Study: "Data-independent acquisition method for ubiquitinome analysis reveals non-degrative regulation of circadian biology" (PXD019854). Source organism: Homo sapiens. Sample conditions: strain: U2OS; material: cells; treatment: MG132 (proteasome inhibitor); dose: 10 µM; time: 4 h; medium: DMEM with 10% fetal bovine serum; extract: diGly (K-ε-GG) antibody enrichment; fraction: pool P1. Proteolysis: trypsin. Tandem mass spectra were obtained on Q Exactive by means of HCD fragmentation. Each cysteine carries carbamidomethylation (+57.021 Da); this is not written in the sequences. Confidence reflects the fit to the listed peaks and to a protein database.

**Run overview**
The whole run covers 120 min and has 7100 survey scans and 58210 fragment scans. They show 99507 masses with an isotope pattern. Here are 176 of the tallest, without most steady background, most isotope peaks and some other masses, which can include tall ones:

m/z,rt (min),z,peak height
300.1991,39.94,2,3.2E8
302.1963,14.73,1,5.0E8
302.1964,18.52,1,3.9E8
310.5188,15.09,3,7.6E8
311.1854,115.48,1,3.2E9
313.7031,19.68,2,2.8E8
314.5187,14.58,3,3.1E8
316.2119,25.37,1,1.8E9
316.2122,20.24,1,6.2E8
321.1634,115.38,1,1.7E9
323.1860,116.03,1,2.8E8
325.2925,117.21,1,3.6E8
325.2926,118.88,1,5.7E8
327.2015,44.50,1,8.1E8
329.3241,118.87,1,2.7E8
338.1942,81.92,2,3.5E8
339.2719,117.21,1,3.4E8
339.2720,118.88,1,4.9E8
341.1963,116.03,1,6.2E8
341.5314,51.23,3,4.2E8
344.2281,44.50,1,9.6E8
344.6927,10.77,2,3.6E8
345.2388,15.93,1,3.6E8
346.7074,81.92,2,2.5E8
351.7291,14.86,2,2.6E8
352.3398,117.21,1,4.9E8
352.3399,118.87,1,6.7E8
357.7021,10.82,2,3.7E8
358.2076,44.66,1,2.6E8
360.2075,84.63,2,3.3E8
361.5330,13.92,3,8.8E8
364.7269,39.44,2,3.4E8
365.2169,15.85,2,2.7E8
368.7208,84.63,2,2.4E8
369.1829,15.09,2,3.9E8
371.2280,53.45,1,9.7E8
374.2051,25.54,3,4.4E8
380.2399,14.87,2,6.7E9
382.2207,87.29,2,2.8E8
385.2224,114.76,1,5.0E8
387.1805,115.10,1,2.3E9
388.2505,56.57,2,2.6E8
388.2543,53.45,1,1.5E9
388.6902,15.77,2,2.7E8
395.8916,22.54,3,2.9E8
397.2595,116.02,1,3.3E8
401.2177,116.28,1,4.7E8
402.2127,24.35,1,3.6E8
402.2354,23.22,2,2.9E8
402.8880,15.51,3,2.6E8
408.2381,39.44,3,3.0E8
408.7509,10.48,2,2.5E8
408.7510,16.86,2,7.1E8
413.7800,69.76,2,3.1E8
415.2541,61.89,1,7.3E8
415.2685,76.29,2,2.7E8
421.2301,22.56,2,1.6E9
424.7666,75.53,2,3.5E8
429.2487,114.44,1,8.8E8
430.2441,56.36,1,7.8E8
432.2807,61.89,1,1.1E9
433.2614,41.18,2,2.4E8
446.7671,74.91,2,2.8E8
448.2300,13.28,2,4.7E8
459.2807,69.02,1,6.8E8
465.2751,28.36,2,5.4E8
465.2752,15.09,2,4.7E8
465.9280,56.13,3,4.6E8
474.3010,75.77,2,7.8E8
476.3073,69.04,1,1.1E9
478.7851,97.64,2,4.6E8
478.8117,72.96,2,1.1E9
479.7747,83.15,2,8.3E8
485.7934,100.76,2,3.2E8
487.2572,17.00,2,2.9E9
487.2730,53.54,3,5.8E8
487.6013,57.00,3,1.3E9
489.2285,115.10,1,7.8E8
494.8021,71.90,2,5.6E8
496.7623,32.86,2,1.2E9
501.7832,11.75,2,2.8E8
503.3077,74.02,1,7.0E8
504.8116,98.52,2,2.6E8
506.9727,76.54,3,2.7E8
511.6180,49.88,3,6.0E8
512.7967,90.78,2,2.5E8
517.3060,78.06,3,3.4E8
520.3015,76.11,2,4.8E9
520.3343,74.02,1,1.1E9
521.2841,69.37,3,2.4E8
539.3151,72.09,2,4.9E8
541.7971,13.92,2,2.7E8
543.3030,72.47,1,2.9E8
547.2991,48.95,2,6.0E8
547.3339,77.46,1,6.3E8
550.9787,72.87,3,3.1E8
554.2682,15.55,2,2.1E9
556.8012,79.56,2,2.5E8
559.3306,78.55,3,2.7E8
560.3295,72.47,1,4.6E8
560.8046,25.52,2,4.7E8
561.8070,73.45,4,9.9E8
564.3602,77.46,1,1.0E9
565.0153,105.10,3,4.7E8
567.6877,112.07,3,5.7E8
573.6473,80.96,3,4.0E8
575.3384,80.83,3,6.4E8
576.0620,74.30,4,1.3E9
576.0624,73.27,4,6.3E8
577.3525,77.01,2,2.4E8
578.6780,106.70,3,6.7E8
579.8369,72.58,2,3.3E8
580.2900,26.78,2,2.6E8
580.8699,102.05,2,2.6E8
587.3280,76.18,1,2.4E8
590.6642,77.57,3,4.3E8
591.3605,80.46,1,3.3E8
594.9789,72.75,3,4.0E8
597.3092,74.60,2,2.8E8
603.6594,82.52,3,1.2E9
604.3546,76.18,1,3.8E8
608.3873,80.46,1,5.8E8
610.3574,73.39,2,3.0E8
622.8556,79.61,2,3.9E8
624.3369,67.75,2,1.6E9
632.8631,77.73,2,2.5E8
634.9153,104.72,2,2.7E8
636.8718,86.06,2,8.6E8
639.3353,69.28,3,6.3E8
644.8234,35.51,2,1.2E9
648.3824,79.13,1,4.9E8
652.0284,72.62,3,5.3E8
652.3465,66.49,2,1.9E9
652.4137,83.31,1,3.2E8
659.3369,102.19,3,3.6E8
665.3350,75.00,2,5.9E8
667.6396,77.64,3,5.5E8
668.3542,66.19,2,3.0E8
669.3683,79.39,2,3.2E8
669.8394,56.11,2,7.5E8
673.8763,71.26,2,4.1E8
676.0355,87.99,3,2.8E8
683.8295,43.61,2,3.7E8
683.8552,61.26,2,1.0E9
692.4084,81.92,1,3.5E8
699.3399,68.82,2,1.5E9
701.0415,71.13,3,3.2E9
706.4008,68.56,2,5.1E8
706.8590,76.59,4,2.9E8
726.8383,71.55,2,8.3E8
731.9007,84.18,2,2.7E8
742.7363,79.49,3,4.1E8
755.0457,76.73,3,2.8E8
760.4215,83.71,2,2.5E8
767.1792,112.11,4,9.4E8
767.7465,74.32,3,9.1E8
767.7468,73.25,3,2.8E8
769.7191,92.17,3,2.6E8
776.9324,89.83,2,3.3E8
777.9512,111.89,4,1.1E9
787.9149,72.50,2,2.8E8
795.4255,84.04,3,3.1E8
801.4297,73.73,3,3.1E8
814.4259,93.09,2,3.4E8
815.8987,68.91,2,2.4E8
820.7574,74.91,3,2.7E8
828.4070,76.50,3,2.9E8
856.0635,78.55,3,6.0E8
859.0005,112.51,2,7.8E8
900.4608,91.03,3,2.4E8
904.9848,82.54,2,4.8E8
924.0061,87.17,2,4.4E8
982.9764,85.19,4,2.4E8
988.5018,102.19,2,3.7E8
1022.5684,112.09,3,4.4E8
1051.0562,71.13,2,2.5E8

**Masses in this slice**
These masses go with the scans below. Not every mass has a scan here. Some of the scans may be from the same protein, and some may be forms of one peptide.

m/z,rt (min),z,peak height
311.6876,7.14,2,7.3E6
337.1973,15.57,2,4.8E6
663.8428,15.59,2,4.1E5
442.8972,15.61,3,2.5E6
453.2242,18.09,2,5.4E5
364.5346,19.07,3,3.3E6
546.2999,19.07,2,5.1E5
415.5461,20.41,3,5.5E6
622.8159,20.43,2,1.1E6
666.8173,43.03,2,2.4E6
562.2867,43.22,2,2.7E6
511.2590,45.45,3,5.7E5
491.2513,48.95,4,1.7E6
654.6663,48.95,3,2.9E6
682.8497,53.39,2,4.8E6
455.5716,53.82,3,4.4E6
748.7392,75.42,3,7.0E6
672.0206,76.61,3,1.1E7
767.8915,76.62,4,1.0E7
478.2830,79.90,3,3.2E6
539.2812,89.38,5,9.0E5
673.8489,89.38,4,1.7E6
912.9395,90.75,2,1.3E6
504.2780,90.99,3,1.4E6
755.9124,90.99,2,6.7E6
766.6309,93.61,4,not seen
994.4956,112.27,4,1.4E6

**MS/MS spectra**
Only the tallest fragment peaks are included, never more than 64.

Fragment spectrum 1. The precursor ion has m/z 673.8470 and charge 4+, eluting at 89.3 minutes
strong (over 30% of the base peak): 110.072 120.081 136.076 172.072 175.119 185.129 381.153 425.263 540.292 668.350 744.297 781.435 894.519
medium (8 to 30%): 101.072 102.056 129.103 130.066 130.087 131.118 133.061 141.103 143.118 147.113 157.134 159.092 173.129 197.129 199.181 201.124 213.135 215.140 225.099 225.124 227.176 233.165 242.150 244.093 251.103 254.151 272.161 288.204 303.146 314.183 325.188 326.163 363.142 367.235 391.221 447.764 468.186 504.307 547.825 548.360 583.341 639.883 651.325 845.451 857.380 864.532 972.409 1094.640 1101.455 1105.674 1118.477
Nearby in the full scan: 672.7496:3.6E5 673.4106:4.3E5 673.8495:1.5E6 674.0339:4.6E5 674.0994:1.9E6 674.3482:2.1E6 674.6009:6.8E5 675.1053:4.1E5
Top hit: DQHSFELDEK[+114.0429]ALASILLQDHIR, probability 0.99
From: Atlastin-3 (ATL3, Q6DD88)
Ions assigned: 175.119 = y1, 288.204 = y2, 425.263 = y3, 213.135 = y3++, 540.292 = y4, 668.350 = y5, 781.435 = y6, 391.221 = y6++, 894.519 = y7, 447.764 = y7++, 504.307 = y8++, 1094.640 = y9, 547.825 = y9++, 583.341 = y10++, 639.883 = y11++, 244.093 = b2, 381.153 = b3, 468.186 = b4, 744.297 = b6, 857.380 = b7, 972.409 = b8, 1101.455 = b9, 651.325 = y5-NH3, 326.163 = y5-NH3++, 363.142 = b3-H2O, 157.134 = int. AL-CO, 173.129 = int. SI-CO, 185.129 = int. AL, 199.181 = int. IL-CO, 201.124 = int. SI, 225.099 = int. HS, 227.176 = int. IL, 242.150 = int. LQ, 254.151 = int. LAS-H2O, 272.161 = int. LAS, 314.183 = int. K[+114.0429]A, 101.072 = Q immonium, 102.056 = E immonium, 110.072 = H immonium, 120.081 = F immonium

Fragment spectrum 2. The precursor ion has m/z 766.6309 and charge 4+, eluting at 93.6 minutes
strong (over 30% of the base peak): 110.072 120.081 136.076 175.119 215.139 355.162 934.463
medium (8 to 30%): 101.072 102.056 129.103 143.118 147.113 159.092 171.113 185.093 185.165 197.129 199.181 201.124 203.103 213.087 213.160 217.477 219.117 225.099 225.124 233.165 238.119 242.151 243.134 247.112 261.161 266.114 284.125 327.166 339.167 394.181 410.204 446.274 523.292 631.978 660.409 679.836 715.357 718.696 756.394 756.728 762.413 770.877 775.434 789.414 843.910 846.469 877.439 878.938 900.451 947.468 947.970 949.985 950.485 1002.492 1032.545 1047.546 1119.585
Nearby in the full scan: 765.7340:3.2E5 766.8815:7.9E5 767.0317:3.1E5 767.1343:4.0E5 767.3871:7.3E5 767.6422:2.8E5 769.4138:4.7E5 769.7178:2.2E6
Top hit: ELGGAIDFGAAYVLEQASSHIGN[+0.9840]STQATVR, probability 0.90
From: Atlastin-3 (ATL3, Q6DD88)
Ions assigned: 175.119 = y1, 446.274 = y4, 762.413 = y7, 877.439 = y8, 934.463 = y9, 1047.546 = y10, 679.836 = y13++, 715.357 = y14++, 843.910 = y16++, 900.451 = y17++, 949.985 = y18++, 243.134 = b2, 1002.492 = b11, 770.877 = y15-NH3++, 225.124 = b2-H2O, 339.167 = b4-H2O, 410.204 = b5-H2O, 523.292 = b6-H2O, 102.056 = a1, 215.139 = a2, 143.118 = int. LG-CO, 171.113 = int. LG, 185.165 = int. VL-CO, 201.124 = int. TV, 213.160 = int. VL, 225.099 = int. SH, 242.151 = int. GAI, 101.072 = Q immonium, 110.072 = H immonium, 120.081 = F immonium, 136.076 = Y immonium, 950.485 = y18++ isotope

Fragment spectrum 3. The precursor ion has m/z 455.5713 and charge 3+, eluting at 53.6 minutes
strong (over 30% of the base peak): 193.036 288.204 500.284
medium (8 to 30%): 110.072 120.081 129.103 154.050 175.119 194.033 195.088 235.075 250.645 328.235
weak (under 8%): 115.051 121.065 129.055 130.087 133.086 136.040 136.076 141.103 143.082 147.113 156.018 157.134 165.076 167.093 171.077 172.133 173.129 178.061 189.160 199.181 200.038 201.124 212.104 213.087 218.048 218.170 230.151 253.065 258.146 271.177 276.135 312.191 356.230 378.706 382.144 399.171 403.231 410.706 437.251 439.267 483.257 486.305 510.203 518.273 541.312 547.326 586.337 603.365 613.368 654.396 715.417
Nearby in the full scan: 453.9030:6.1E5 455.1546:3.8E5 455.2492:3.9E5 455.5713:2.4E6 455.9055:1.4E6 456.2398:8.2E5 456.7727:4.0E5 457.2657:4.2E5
Top hit: SM[+15.9949]FQK[+114.0429]LPDIR, probability 0.99
From: DNA polymerase alpha subunit B (POLA2, Q14181)
Ions assigned: 175.119 = y1, 288.204 = y2, 403.231 = y3, 500.284 = y4, 250.645 = y4++, 613.368 = y5, 235.075 = b2, 382.144 = b3, 510.203 = b4, 271.177 = y2-NH3, 483.257 = y4-NH3, 171.077 = b2-CH4SO, 518.273 = int. FQK[+114.0429], 120.081 = F immonium

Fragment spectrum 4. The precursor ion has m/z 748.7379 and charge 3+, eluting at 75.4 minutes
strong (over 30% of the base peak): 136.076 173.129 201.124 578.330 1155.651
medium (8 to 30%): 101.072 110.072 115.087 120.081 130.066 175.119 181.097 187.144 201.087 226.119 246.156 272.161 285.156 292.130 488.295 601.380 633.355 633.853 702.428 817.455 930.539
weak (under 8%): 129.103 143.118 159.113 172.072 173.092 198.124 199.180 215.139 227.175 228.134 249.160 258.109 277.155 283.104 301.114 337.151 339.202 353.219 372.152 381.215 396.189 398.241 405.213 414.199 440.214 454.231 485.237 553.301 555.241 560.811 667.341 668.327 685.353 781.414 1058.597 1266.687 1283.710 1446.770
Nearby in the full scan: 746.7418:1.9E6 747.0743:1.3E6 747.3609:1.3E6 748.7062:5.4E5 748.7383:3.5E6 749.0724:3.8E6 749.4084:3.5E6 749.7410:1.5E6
Top hit: SLAEGNLLYQPQLDTLK[+114.0429]AR, probability 0.99
From: Vacuolar protein sorting-associated protein 37B (VPS37B, Q9H9H4)
Ions assigned: 175.119 = y1, 246.156 = y2, 488.295 = y3, 601.380 = y4, 702.428 = y5, 817.455 = y6, 930.539 = y7, 1058.597 = y8, 1155.651 = y9, 578.330 = y9++, 1283.710 = y10, 1446.770 = y11, 201.124 = b2, 272.161 = b3, 685.353 = b7, 1266.687 = y10-NH3, 633.355 = y10-H2O++, 440.214 = b5-H2O, 555.241 = b6-NH3, 667.341 = b7-H2O, 668.327 = b7-NH3, 781.414 = b8-NH3, 173.129 = a2, 172.072 = int. GN, 173.092 = int. AE-CO, 187.144 = int. TL-CO, 198.124 = int. QP-CO, 199.180 = int. LL-CO, 201.087 = int. AE, 215.139 = int. TL, 226.119 = int. QP, 227.175 = int. LL, 228.134 = int. NL, 249.160 = int. LY-CO, 258.109 = int. AEG, 277.155 = int. LY, 283.104 = int. EGN-H2O, 285.156 = int. GNL, 292.130 = int. YQ, 301.114 = int. EGN, 339.202 = int. PQL, 372.152 = int. AEGN, 398.241 = int. GNLL, 405.213 = int. LYQ, 414.199 = int. EGNL, 454.231 = int. PQLD, 101.072 = Q immonium, 136.076 = Y immonium, 633.853 = y10-H2O++ isotope

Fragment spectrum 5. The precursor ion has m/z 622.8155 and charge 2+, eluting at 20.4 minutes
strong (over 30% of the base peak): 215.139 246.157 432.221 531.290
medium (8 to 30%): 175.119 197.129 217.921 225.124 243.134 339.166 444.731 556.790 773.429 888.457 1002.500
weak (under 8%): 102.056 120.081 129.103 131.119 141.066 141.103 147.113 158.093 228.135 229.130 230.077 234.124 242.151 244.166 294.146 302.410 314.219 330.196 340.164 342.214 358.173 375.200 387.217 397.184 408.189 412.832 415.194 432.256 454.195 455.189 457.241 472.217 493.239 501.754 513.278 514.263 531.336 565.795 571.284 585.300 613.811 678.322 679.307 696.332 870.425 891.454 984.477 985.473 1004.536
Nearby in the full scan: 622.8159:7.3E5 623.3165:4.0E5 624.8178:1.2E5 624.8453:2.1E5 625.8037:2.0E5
Top hit: ELNDK[+114.0429]VGEAR, probability 0.99
From: G-protein-signaling modulator 2 (GPSM2, P81274)
Ions assigned: 175.119 = y1, 246.157 = y2, 375.200 = y3, 432.221 = y4, 531.290 = y5, 773.429 = y6, 387.217 = y6++, 888.457 = y7, 444.731 = y7++, 1002.500 = y8, 501.754 = y8++, 243.134 = b2, 870.425 = b7, 158.093 = y1-NH3, 229.130 = y2-NH3, 358.173 = y3-NH3, 415.194 = y4-NH3, 513.278 = y5-H2O, 514.263 = y5-NH3, 985.473 = y8-NH3, 493.239 = y8-NH3++, 225.124 = b2-H2O, 339.166 = b3-H2O, 454.195 = b4-H2O, 696.332 = b5-H2O, 102.056 = a1, 215.139 = a2, 613.811 = prec-H2O++, 228.135 = int. LN, 230.077 = int. ND, 314.219 = int. K[+114.0429]V-CO, 342.214 = int. K[+114.0429]V, 457.241 = int. DK[+114.0429]V, 472.217 = int. NDK[+114.0429], 571.284 = int. NDK[+114.0429]V, 585.300 = int. LNDK[+114.0429]

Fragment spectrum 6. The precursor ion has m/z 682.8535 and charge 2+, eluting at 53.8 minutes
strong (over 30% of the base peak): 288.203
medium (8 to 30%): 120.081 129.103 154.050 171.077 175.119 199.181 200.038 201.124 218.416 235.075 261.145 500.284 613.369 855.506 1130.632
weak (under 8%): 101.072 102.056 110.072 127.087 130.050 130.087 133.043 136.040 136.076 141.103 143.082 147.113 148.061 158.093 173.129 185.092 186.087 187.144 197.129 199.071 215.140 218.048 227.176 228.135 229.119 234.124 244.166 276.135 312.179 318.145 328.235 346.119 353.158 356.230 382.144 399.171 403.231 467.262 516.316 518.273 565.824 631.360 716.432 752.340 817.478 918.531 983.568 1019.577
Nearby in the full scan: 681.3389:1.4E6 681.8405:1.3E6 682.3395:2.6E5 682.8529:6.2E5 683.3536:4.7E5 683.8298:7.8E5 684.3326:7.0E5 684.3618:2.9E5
Same neutral mass as scan 3, in a different charge state and at about the same time. Shared peaks include that scan's b2, b3, y1, y2, y3, y4 and y5.
Top hit: SM[+15.9949]FQK[+114.0429]LPDIR, probability 0.99
From: DNA polymerase alpha subunit B (POLA2, Q14181)
Ions assigned: 175.119 = y1, 288.203 = y2, 403.231 = y3, 500.284 = y4, 613.369 = y5, 855.506 = y6, 983.568 = y7, 1130.632 = y8, 565.824 = y8++, 235.075 = b2, 382.144 = b3, 752.340 = b5, 158.093 = y1-NH3, 171.077 = b2-CH4SO, 318.145 = b3-CH4SO, 201.124 = int. DI-CO, 229.119 = int. DI, 276.135 = int. FQ, 328.235 = int. K[+114.0429]L-CO, 356.230 = int. K[+114.0429]L, 518.273 = int. FQK[+114.0429], 631.360 = int. FQK[+114.0429]L, 101.072 = Q immonium, 120.081 = F immonium

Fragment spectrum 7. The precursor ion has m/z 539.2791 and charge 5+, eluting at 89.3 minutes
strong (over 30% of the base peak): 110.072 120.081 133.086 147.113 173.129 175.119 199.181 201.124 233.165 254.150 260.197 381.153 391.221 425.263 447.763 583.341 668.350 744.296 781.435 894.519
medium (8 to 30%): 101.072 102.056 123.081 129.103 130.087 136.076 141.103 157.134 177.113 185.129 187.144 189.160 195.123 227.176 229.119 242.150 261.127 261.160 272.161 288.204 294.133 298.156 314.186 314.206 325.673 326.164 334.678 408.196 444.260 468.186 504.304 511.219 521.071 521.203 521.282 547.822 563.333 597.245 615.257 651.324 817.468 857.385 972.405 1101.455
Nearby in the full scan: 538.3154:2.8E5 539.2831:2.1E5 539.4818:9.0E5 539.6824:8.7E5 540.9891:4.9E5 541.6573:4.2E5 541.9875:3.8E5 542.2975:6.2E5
Same neutral mass as scan 1, in a different charge state and at about the same time. Shared peaks include scan 1's y5, y6, y6++, y7, y7++, y8++, y9++ and y10++.
Top hit: DQHSFELDEK[+114.0429]ALASILLQDHIR, probability 0.99
From: Atlastin-3 (ATL3, Q6DD88)
Ions assigned: 175.119 = y1, 288.204 = y2, 425.263 = y3, 668.350 = y5, 334.678 = y5++, 781.435 = y6, 391.221 = y6++, 894.519 = y7, 447.763 = y7++, 504.304 = y8++, 547.822 = y9++, 583.341 = y10++, 381.153 = b3, 468.186 = b4, 615.257 = b5, 744.296 = b6, 857.385 = b7, 972.405 = b8, 1101.455 = b9, 651.324 = y5-NH3, 325.673 = y5-H2O++, 326.164 = y5-NH3++, 597.245 = b5-H2O, 157.134 = int. AL-CO, 173.129 = int. SI-CO, 185.129 = int. AL, 199.181 = int. IL-CO, 201.124 = int. SI, 227.176 = int. IL, 229.119 = int. LD, 242.150 = int. LQ, 254.150 = int. LAS-H2O, 272.161 = int. LAS, 314.186 = int. K[+114.0429]A, 314.206 = int. SIL, 101.072 = Q immonium, 102.056 = E immonium, 110.072 = H immonium, 120.081 = F immonium

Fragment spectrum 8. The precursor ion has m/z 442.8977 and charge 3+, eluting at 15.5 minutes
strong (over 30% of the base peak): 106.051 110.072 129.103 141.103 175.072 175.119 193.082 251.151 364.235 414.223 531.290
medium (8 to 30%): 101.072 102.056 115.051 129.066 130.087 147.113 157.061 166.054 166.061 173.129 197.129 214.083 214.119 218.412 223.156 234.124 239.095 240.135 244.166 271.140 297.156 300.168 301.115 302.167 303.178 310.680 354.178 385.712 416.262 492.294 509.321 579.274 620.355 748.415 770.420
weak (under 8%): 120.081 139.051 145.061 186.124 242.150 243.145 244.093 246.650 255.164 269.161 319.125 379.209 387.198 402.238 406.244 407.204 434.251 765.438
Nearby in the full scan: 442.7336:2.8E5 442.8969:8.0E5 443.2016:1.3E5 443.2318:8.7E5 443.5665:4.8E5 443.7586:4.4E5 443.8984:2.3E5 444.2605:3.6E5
Top hit: LHLQQQK[+114.0429]GSSS, probability 0.99
From: Sentrin-specific protease 7 (SENP7, Q9BQF6)
Ions assigned: 106.051 = y1, 193.082 = y2, 579.274 = y5, 251.151 = b2, 364.235 = b3, 492.294 = b4, 246.650 = b4++, 620.355 = b5, 310.680 = b5++, 748.415 = b6, 175.072 = y2-H2O, 319.125 = y4-H2O, 302.167 = b5-NH3++, 223.156 = a2, 379.209 = int. HLQ, 387.198 = int. K[+114.0429]GS, 101.072 = Q immonium, 110.072 = H immonium

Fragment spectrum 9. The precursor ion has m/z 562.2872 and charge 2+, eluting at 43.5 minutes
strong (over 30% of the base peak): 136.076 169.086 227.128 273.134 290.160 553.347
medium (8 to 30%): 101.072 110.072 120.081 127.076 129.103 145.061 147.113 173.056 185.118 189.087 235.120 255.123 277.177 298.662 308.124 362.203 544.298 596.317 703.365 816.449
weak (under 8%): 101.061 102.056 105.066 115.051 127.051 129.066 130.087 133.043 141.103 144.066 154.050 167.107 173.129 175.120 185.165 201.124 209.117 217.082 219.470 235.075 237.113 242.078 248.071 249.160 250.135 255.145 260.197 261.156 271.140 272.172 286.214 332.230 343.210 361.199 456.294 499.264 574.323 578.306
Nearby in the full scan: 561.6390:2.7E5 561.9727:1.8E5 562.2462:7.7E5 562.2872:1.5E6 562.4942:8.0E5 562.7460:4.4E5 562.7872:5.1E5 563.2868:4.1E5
Top hit: SGYIEANELK, probability 0.90
From: Calretinin (CALB2, P22676)
Ions assigned: 147.113 = y1, 260.197 = y2, 574.323 = y5, 703.365 = y6, 816.449 = y7, 145.061 = b2, 308.124 = b3, 129.103 = y1-H2O, 130.087 = y1-NH3, 127.051 = b2-H2O, 102.056 = E immonium, 136.076 = Y immonium

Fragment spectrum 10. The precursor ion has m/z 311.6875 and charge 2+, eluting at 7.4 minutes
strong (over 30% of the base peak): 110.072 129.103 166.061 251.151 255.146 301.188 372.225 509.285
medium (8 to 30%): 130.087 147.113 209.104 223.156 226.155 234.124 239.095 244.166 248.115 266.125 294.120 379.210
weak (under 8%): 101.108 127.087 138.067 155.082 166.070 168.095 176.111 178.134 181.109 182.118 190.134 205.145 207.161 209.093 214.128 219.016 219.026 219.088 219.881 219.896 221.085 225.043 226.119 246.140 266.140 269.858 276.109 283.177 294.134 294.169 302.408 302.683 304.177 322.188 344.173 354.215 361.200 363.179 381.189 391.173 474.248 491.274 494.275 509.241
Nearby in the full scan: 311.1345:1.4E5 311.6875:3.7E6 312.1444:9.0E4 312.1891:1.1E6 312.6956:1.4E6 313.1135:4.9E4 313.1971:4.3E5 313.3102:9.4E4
Top hit: no reliable match

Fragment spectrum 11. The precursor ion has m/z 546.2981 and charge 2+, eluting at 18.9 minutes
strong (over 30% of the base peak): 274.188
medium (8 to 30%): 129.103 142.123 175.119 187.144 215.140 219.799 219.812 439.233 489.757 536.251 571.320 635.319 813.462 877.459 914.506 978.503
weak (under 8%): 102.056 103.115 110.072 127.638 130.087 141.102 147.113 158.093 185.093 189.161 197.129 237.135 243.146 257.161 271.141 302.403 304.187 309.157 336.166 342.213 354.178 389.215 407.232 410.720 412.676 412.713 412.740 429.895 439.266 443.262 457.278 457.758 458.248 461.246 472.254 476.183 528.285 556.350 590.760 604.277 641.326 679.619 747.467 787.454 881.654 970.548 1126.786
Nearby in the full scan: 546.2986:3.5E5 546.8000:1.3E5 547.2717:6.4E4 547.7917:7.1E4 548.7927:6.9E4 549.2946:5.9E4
Top hit: ITK[+114.0429]VM[+15.9949]DVR, probability 0.99
From: Putative lipid scramblase CLPTM1 (CLPTM1, O96005)
Ions assigned: 175.119 = y1, 274.188 = y2, 389.215 = y3, 536.251 = y4, 635.319 = y5, 877.459 = y6, 439.233 = y6++, 978.503 = y7, 489.757 = y7++, 215.140 = b2, 457.278 = b3, 556.350 = b4, 158.093 = y1-NH3, 257.161 = y2-NH3, 472.254 = y4-CH4SO, 571.320 = y5-CH4SO, 309.157 = y5-H2O++, 813.462 = y6-CH4SO, 407.232 = y6-CH4SO++, 914.506 = y7-CH4SO, 457.758 = y7-CH4SO++, 197.129 = b2-H2O, 439.266 = b3-H2O, 187.144 = a2, 342.213 = int. K[+114.0429]V, 443.262 = int. TK[+114.0429]V, 604.277 = int. K[+114.0429]VM[+15.9949]D

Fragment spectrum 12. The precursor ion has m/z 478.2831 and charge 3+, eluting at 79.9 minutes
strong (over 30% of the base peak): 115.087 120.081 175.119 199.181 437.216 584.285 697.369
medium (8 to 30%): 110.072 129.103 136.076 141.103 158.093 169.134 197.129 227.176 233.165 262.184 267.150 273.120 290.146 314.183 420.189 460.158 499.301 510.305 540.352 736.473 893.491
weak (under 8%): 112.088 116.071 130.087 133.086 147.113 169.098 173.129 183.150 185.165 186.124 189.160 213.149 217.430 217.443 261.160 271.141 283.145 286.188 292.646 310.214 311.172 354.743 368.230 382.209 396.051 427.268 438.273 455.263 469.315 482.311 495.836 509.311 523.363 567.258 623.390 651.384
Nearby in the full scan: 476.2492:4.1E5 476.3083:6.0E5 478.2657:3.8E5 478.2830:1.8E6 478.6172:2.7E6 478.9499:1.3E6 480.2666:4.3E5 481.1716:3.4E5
Top hit: ILK[+114.0429]APVLFFDR, probability 0.99
From: ATP-binding cassette sub-family C member 4 (ABCC4, O15439)
Ions assigned: 175.119 = y1, 290.146 = y2, 437.216 = y3, 584.285 = y4, 292.646 = y4++, 697.369 = y5, 893.491 = y7, 227.176 = b2, 469.315 = b3, 540.352 = b4, 736.473 = b6, 158.093 = y1-NH3, 273.120 = y2-NH3, 420.189 = y3-NH3, 567.258 = y4-NH3, 199.181 = a2, 141.103 = int. AP-CO, 169.098 = int. AP, 169.134 = int. PV-CO, 197.129 = int. PV, 233.165 = int. LF-CO, 261.160 = int. LF, 286.188 = int. K[+114.0429]A-CO, 310.214 = int. PVL, 314.183 = int. K[+114.0429]A, 427.268 = int. LK[+114.0429]A, 510.305 = int. K[+114.0429]APV, 112.088 = R-NH3 immonium, 120.081 = F immonium

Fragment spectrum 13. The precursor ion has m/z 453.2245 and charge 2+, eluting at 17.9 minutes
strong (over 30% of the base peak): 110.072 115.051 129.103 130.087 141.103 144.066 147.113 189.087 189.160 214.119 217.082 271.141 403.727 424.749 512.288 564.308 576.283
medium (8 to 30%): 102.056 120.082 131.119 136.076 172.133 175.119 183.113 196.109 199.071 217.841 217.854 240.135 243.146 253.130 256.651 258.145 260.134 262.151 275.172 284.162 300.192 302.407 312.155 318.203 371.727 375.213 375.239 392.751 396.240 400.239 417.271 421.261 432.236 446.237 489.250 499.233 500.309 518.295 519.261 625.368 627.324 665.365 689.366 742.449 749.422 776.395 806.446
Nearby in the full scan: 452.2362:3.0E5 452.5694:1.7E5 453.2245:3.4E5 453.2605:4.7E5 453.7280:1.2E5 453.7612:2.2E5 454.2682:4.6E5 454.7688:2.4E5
Top hit: DTLGPM[+15.9949]QK, probability 0.90
From: Eukaryotic translation initiation factor 3 subunit G (EIF3G, O75821)
Ions assigned: 147.113 = y1, 275.172 = y2, 519.261 = y4, 260.134 = y4++, 576.283 = y5, 689.366 = y6, 217.082 = b2, 129.103 = y1-H2O, 130.087 = y1-NH3, 258.145 = y2-NH3, 625.368 = y6-CH4SO, 199.071 = b2-H2O, 312.155 = b3-H2O, 189.087 = a2

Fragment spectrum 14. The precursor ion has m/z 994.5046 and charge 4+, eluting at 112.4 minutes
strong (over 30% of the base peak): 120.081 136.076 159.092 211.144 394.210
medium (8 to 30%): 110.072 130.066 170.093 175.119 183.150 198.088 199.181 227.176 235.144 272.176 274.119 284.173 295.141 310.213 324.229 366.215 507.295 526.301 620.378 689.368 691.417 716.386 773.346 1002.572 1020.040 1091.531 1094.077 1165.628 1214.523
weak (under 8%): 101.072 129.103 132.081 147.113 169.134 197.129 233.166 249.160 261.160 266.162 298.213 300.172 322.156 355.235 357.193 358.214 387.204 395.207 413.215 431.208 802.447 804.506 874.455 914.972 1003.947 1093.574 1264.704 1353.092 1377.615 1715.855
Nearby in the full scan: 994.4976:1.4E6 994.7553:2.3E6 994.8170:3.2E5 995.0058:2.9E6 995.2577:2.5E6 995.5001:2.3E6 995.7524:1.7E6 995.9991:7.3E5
Top hit: VYDDM[+15.9949]AFRYLSWILFPLLGCYAVYSLLYLEHK, probability 0.90
From: Putative lipid scramblase CLPTM1 (CLPTM1, O96005)
Ions assigned: 147.113 = y1, 284.173 = y2, 413.215 = y3, 526.301 = y4, 689.368 = y5, 802.447 = y6, 1002.572 = y8, 1165.628 = y9, 1264.704 = y10, 1715.855 = y14, 914.972 = y15++, 1020.040 = y17++, 1093.574 = y18++, 1377.615 = b11, 129.103 = y1-H2O, 266.162 = y2-H2O, 395.207 = y3-H2O, 773.346 = b12-H2O++, 235.144 = a2, 183.150 = int. PL-CO, 199.181 = int. IL-CO, 211.144 = int. PL, 227.176 = int. IL, 233.166 = int. LF-CO, 261.160 = int. LF, 272.176 = int. WI-CO, 274.119 = int. SW, 300.172 = int. WI, 324.229 = int. PLL, 358.214 = int. LFP, 387.204 = int. LSW, 110.072 = H immonium, 120.081 = F immonium, 136.076 = Y immonium, 159.092 = W immonium, 1094.077 = y18++ isotope

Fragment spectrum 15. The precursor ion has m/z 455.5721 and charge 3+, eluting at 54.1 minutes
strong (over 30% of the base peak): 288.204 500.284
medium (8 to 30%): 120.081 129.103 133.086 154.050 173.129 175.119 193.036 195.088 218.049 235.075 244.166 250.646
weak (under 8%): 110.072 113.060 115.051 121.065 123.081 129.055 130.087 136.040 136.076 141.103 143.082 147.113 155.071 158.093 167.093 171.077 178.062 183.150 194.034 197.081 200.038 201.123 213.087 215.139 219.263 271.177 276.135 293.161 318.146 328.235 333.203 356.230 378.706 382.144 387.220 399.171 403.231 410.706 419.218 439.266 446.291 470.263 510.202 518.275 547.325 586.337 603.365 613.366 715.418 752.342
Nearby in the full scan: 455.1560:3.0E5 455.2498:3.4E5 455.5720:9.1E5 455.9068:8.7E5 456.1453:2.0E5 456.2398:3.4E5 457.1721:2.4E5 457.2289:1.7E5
Same neutral mass as scan 6, in a different charge state and at about the same time. Shared peaks include scan 6's b2, b3, b5, y1, y2, y3, y4 and y5.
Top hit: SM[+15.9949]FQK[+114.0429]LPDIR, probability 0.99
From: DNA polymerase alpha subunit B (POLA2, Q14181)
Ions assigned: 175.119 = y1, 288.204 = y2, 403.231 = y3, 500.284 = y4, 250.646 = y4++, 613.366 = y5, 235.075 = b2, 382.144 = b3, 510.202 = b4, 752.342 = b5, 158.093 = y1-NH3, 271.177 = y2-NH3, 171.077 = b2-CH4SO, 318.146 = b3-CH4SO, 213.087 = int. PD, 276.135 = int. FQ, 328.235 = int. K[+114.0429]L-CO, 356.230 = int. K[+114.0429]L, 518.275 = int. FQK[+114.0429], 120.081 = F immonium

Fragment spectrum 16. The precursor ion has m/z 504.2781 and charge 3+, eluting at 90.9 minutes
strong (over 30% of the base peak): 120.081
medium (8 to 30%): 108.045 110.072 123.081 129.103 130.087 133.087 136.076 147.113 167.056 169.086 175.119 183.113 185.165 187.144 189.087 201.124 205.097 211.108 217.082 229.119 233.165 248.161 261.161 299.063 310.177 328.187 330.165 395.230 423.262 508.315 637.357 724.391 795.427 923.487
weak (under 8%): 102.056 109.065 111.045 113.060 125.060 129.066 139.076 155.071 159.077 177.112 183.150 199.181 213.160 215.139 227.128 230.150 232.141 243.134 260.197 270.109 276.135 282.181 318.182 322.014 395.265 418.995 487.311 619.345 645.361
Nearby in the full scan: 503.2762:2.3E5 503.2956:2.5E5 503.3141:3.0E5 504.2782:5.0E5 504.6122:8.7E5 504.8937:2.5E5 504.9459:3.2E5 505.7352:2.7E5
Top hit: EVVIFGAASELFTK, probability 0.99
From: Hydroxymethylglutaryl-CoA lyase, mitochondrial (HMGCL, P35914)
Ions assigned: 147.113 = y1, 248.161 = y2, 395.230 = y3, 508.315 = y4, 637.357 = y5, 724.391 = y6, 795.427 = y7, 923.487 = y9, 229.119 = b2, 328.187 = b3, 645.361 = b6, 129.103 = y1-H2O, 130.087 = y1-NH3, 230.150 = y2-H2O, 619.345 = y5-H2O, 211.108 = b2-H2O, 310.177 = b3-H2O, 423.262 = b4-H2O, 102.056 = a1, 201.124 = a2, 129.066 = int. GA, 159.077 = int. AS, 185.165 = int. VI-CO, 189.087 = int. SE-CO, 205.097 = int. FG, 213.160 = int. VI, 215.139 = int. EL-CO, 217.082 = int. SE, 233.165 = int. IF-CO, 243.134 = int. EL, 261.161 = int. IF, 276.135 = int. FGA, 318.182 = int. IFG, 330.165 = int. SEL, 120.081 = F immonium

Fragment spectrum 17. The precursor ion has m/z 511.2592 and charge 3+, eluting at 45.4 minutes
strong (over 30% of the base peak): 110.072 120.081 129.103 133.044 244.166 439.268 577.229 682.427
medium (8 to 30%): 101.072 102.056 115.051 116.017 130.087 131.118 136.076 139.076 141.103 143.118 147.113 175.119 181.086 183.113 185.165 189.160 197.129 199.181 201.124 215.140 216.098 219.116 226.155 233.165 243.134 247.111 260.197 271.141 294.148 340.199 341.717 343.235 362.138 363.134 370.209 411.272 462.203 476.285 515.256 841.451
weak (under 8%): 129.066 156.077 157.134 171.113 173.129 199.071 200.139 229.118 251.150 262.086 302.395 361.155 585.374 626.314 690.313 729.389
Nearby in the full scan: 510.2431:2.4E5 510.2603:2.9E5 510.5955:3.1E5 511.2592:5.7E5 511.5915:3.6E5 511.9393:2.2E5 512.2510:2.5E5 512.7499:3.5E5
Top hit: TNM[+15.9949]VDLCPK[+114.0429]VPK, probability 0.99
From: Sentrin-specific protease 7 (SENP7, Q9BQF6)
Ions assigned: 147.113 = y1, 244.166 = y2, 343.235 = y3, 585.374 = y4, 682.427 = y5, 341.717 = y5++, 216.098 = b2, 363.134 = b3, 462.203 = b4, 577.229 = b5, 690.313 = b6, 129.103 = y1-H2O, 130.087 = y1-NH3, 226.155 = y2-H2O, 199.071 = b2-NH3, 626.314 = b6-CH4SO, 361.155 = int. NM[+15.9949]V, 362.138 = int. M[+15.9949]VD, 439.268 = int. PK[+114.0429]V, 133.044 = C(cam) immonium

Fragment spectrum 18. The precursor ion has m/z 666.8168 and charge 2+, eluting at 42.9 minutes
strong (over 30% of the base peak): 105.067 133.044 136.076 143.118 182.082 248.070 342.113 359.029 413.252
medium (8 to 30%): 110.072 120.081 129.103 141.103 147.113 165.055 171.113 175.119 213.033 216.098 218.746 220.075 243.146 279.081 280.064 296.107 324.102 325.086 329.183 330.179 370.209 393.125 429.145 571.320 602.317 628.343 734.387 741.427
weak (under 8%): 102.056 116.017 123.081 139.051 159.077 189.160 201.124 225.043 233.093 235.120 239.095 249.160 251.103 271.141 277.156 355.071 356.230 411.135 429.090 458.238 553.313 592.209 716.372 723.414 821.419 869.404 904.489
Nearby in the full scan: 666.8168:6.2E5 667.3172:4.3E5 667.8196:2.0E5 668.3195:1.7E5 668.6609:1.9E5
Top hit: AVK[+114.0429]SQLYSCY, probability 0.99
From: Alpha-tocopherol transfer protein-like (TTPAL, Q9BTX7)
Ions assigned: 182.082 = y1, 342.113 = y2, 429.145 = y3, 592.209 = y4, 171.113 = b2, 413.252 = b3, 628.343 = b5, 741.427 = b6, 904.489 = b7, 324.102 = y2-H2O, 411.135 = y3-H2O, 723.414 = b6-H2O, 143.118 = a2, 329.183 = int. SQL, 458.238 = int. K[+114.0429]SQ, 571.320 = int. K[+114.0429]SQL, 133.044 = C(cam) immonium, 136.076 = Y immonium

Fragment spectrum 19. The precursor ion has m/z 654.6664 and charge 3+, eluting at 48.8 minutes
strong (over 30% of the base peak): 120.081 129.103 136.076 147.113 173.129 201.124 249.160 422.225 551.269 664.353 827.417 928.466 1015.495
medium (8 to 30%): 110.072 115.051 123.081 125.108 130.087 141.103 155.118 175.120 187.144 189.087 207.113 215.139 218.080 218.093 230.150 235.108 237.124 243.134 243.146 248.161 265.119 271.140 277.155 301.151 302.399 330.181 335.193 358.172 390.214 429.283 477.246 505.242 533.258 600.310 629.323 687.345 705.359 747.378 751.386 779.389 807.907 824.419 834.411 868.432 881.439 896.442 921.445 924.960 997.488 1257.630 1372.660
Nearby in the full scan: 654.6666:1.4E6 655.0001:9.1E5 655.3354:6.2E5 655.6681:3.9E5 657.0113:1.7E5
Top hit: LSFK[+114.0429]DK[+114.0429]STYIESSTK, probability 0.90
From: Putative lipid scramblase CLPTM1 (CLPTM1, O96005)
Ions assigned: 147.113 = y1, 248.161 = y2, 335.193 = y3, 422.225 = y4, 551.269 = y5, 664.353 = y6, 827.417 = y7, 928.466 = y8, 1015.495 = y9, 1257.630 = y10, 629.323 = y10++, 1372.660 = y11, 807.907 = y12++, 881.439 = y13++, 924.960 = y14++, 201.124 = b2, 705.359 = b5, 129.103 = y1-H2O, 130.087 = y1-NH3, 230.150 = y2-H2O, 533.258 = y5-H2O, 997.488 = y9-H2O, 330.181 = b3-H2O, 687.345 = b5-H2O, 173.129 = a2, 189.087 = int. ST, 207.113 = int. SF-CO, 215.139 = int. IE-CO, 235.108 = int. SF, 237.124 = int. TY-CO, 243.134 = int. IE, 249.160 = int. YI-CO, 265.119 = int. TY, 277.155 = int. YI, 358.172 = int. K[+114.0429]D, 390.214 = int. FK[+114.0429], 477.246 = int. SFK[+114.0429], 505.242 = int. FK[+114.0429]D, 600.310 = int. K[+114.0429]DK[+114.0429], 747.378 = int. FK[+114.0429]DK[+114.0429], 120.081 = F immonium, 136.076 = Y immonium

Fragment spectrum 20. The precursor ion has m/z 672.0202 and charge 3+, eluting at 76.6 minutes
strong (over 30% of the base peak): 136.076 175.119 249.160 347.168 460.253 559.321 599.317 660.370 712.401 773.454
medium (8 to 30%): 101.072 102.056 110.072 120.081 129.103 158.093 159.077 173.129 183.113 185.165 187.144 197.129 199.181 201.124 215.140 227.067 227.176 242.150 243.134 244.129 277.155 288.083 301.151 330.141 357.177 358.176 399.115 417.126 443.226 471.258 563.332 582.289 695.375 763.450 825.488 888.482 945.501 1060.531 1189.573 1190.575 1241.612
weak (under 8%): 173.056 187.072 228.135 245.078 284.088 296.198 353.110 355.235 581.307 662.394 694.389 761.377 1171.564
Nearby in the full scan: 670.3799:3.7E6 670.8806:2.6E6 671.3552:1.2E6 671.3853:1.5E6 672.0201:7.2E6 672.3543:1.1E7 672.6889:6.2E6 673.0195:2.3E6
Top hit: K[+114.0429]DLQLLEDGDLTVIGDR, probability 0.99
From: ATP-binding cassette sub-family C member 4 (ABCC4, O15439)
Ions assigned: 175.119 = y1, 347.168 = y3, 460.253 = y4, 559.321 = y5, 660.370 = y6, 773.454 = y7, 888.482 = y8, 945.501 = y9, 1060.531 = y10, 1189.573 = y11, 358.176 = b2, 471.258 = b3, 599.317 = b4, 712.401 = b5, 825.488 = b6, 1241.612 = b10, 158.093 = y1-NH3, 330.141 = y3-NH3, 443.226 = y4-NH3, 1171.564 = y11-H2O, 581.307 = b4-H2O, 582.289 = b4-NH3, 694.389 = b5-H2O, 695.375 = b5-NH3, 173.056 = int. DG, 173.129 = int. TV-CO, 183.113 = int. TV-H2O, 187.144 = int. LT-CO, 197.129 = int. LT-H2O, 199.181 = int. LL-CO, 201.124 = int. TV, 215.140 = int. LT, 227.067 = int. ED-H2O, 227.176 = int. LL, 242.150 = int. LQ, 243.134 = int. LE, 245.078 = int. ED, 288.083 = int. DGD, 355.235 = int. LQL, 357.177 = int. DLQ, 417.126 = int. EDGD, 101.072 = Q immonium, 102.056 = E immonium, 1190.575 = y11 isotope

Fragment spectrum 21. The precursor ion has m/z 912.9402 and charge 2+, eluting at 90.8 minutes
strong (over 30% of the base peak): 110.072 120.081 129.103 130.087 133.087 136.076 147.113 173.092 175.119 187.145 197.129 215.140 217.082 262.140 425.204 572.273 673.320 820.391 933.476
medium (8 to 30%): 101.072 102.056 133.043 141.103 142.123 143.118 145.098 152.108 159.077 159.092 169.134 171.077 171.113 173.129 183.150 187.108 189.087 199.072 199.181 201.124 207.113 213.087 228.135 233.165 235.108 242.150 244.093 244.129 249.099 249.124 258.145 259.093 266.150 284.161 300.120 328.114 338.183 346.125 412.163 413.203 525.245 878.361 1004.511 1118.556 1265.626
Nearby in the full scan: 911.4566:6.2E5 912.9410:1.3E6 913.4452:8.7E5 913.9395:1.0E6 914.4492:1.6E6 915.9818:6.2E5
Top hit: LTSEEFNAIFTFYDK, probability 0.99
From: Calretinin (CALB2, P22676)
Ions assigned: 147.113 = y1, 262.140 = y2, 425.204 = y3, 572.273 = y4, 673.320 = y5, 820.391 = y6, 933.476 = y7, 1004.511 = y8, 1118.556 = y9, 1265.626 = y10, 215.140 = b2, 129.103 = y1-H2O, 130.087 = y1-NH3, 244.129 = y2-H2O, 197.129 = b2-H2O, 284.161 = b3-H2O, 413.203 = b4-H2O, 187.145 = a2, 171.077 = int. TS-H2O, 189.087 = int. TS, 199.072 = int. SE-H2O, 217.082 = int. SE, 249.124 = int. FT, 259.093 = int. EE, 328.114 = int. SEE-H2O, 346.125 = int. SEE, 102.056 = E immonium, 120.081 = F immonium, 136.076 = Y immonium

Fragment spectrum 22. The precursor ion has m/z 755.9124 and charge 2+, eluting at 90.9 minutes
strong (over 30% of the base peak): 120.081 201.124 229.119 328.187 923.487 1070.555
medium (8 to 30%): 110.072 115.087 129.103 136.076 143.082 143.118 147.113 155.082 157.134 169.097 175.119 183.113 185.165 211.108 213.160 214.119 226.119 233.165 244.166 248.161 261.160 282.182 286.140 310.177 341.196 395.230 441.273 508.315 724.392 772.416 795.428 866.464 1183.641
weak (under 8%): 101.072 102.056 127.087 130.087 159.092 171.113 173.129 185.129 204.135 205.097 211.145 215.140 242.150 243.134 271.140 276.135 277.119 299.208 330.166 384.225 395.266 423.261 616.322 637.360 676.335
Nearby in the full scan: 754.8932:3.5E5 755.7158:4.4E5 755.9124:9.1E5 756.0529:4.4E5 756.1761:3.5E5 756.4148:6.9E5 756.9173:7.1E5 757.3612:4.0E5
Same neutral mass as scan 16, at another charge and at about the same time. Recurring here: that scan's y1, y2, y3, y4, y5, y6, y7 and y9.
Top hit: EVVIFGAASELFTK, probability 0.99
From: Hydroxymethylglutaryl-CoA lyase, mitochondrial (HMGCL, P35914)
Ions assigned: 147.113 = y1, 248.161 = y2, 395.230 = y3, 508.315 = y4, 637.360 = y5, 724.392 = y6, 795.428 = y7, 866.464 = y8, 923.487 = y9, 1070.555 = y10, 1183.641 = y11, 229.119 = b2, 328.187 = b3, 441.273 = b4, 129.103 = y1-H2O, 130.087 = y1-NH3, 211.108 = b2-H2O, 310.177 = b3-H2O, 423.261 = b4-H2O, 102.056 = a1, 201.124 = a2, 115.087 = int. AA-CO, 143.082 = int. AA, 185.165 = int. VI-CO, 205.097 = int. FG, 213.160 = int. VI, 215.140 = int. EL-CO, 233.165 = int. IF-CO, 243.134 = int. EL, 261.160 = int. IF, 276.135 = int. FGA, 330.166 = int. SEL, 120.081 = F immonium

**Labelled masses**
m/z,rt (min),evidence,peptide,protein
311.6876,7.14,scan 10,not assigned,-
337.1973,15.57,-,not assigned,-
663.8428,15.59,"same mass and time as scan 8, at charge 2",LHLQQQK[+114.0429]GSSS,SENP7
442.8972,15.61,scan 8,LHLQQQK[+114.0429]GSSS,SENP7
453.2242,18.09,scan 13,DTLGPM[+15.9949]QK,EIF3G
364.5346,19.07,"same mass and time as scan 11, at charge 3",ITK[+114.0429]VM[+15.9949]DVR,CLPTM1
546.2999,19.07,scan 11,ITK[+114.0429]VM[+15.9949]DVR,CLPTM1
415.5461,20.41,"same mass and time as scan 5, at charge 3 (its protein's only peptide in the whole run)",ELNDK[+114.0429]VGEAR,GPSM2 (rests on one peptide)
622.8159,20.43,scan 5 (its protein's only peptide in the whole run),ELNDK[+114.0429]VGEAR,GPSM2 (rests on one peptide)
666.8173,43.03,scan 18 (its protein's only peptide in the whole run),AVK[+114.0429]SQLYSCY,TTPAL (rests on one peptide)
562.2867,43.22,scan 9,SGYIEANELK,CALB2
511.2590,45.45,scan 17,TNM[+15.9949]VDLCPK[+114.0429]VPK,SENP7
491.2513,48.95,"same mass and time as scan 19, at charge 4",LSFK[+114.0429]DK[+114.0429]STYIESSTK,CLPTM1
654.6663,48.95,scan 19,LSFK[+114.0429]DK[+114.0429]STYIESSTK,CLPTM1
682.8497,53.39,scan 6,SM[+15.9949]FQK[+114.0429]LPDIR,POLA2
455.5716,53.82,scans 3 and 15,SM[+15.9949]FQK[+114.0429]LPDIR,POLA2
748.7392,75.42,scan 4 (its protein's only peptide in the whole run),SLAEGNLLYQPQLDTLK[+114.0429]AR,VPS37B (rests on one peptide)
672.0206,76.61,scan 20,K[+114.0429]DLQLLEDGDLTVIGDR,ABCC4
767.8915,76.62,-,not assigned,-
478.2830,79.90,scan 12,ILK[+114.0429]APVLFFDR,ABCC4
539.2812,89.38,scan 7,DQHSFELDEK[+114.0429]ALASILLQDHIR,ATL3
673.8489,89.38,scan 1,DQHSFELDEK[+114.0429]ALASILLQDHIR,ATL3
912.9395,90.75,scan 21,LTSEEFNAIFTFYDK,CALB2
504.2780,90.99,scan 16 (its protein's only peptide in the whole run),EVVIFGAASELFTK,HMGCL (rests on one peptide)
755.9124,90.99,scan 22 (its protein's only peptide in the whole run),EVVIFGAASELFTK,HMGCL (rests on one peptide)
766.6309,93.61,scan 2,ELGGAIDFGAAYVLEQASSHIGN[+0.9840]STQATVR,ATL3
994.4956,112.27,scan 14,VYDDM[+15.9949]AFRYLSWILFPLLGCYAVYSLLYLEHK,CLPTM1

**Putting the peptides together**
- Scans 1, 2 and 7: 2 peptides of Atlastin-3 (ATL3, Q6DD88). These scans cover residues 35-56 and 498-527 of its 541 residues.
- Scans 8 and 17: 2 peptides of Sentrin-specific protease 7 (SENP7, Q9BQF6). These scans cover residues 974-985 and 1040-1050 of its 1050 residues.
- Scans 9 and 21: 2 peptides of Calretinin (CALB2, P22676). These scans cover residues 124-133 and 195-209 of its 271 residues.
- Scans 11, 14 and 19: 3 peptides of Putative lipid scramblase CLPTM1 (CLPTM1, O96005). These scans cover residues 434-441 and 455-501 of its 669 residues.
- Scans 12 and 20: 2 peptides of ATP-binding cassette sub-family C member 4 (ABCC4, O15439). These scans cover residues 515-531 and 805-815 of its 1325 residues.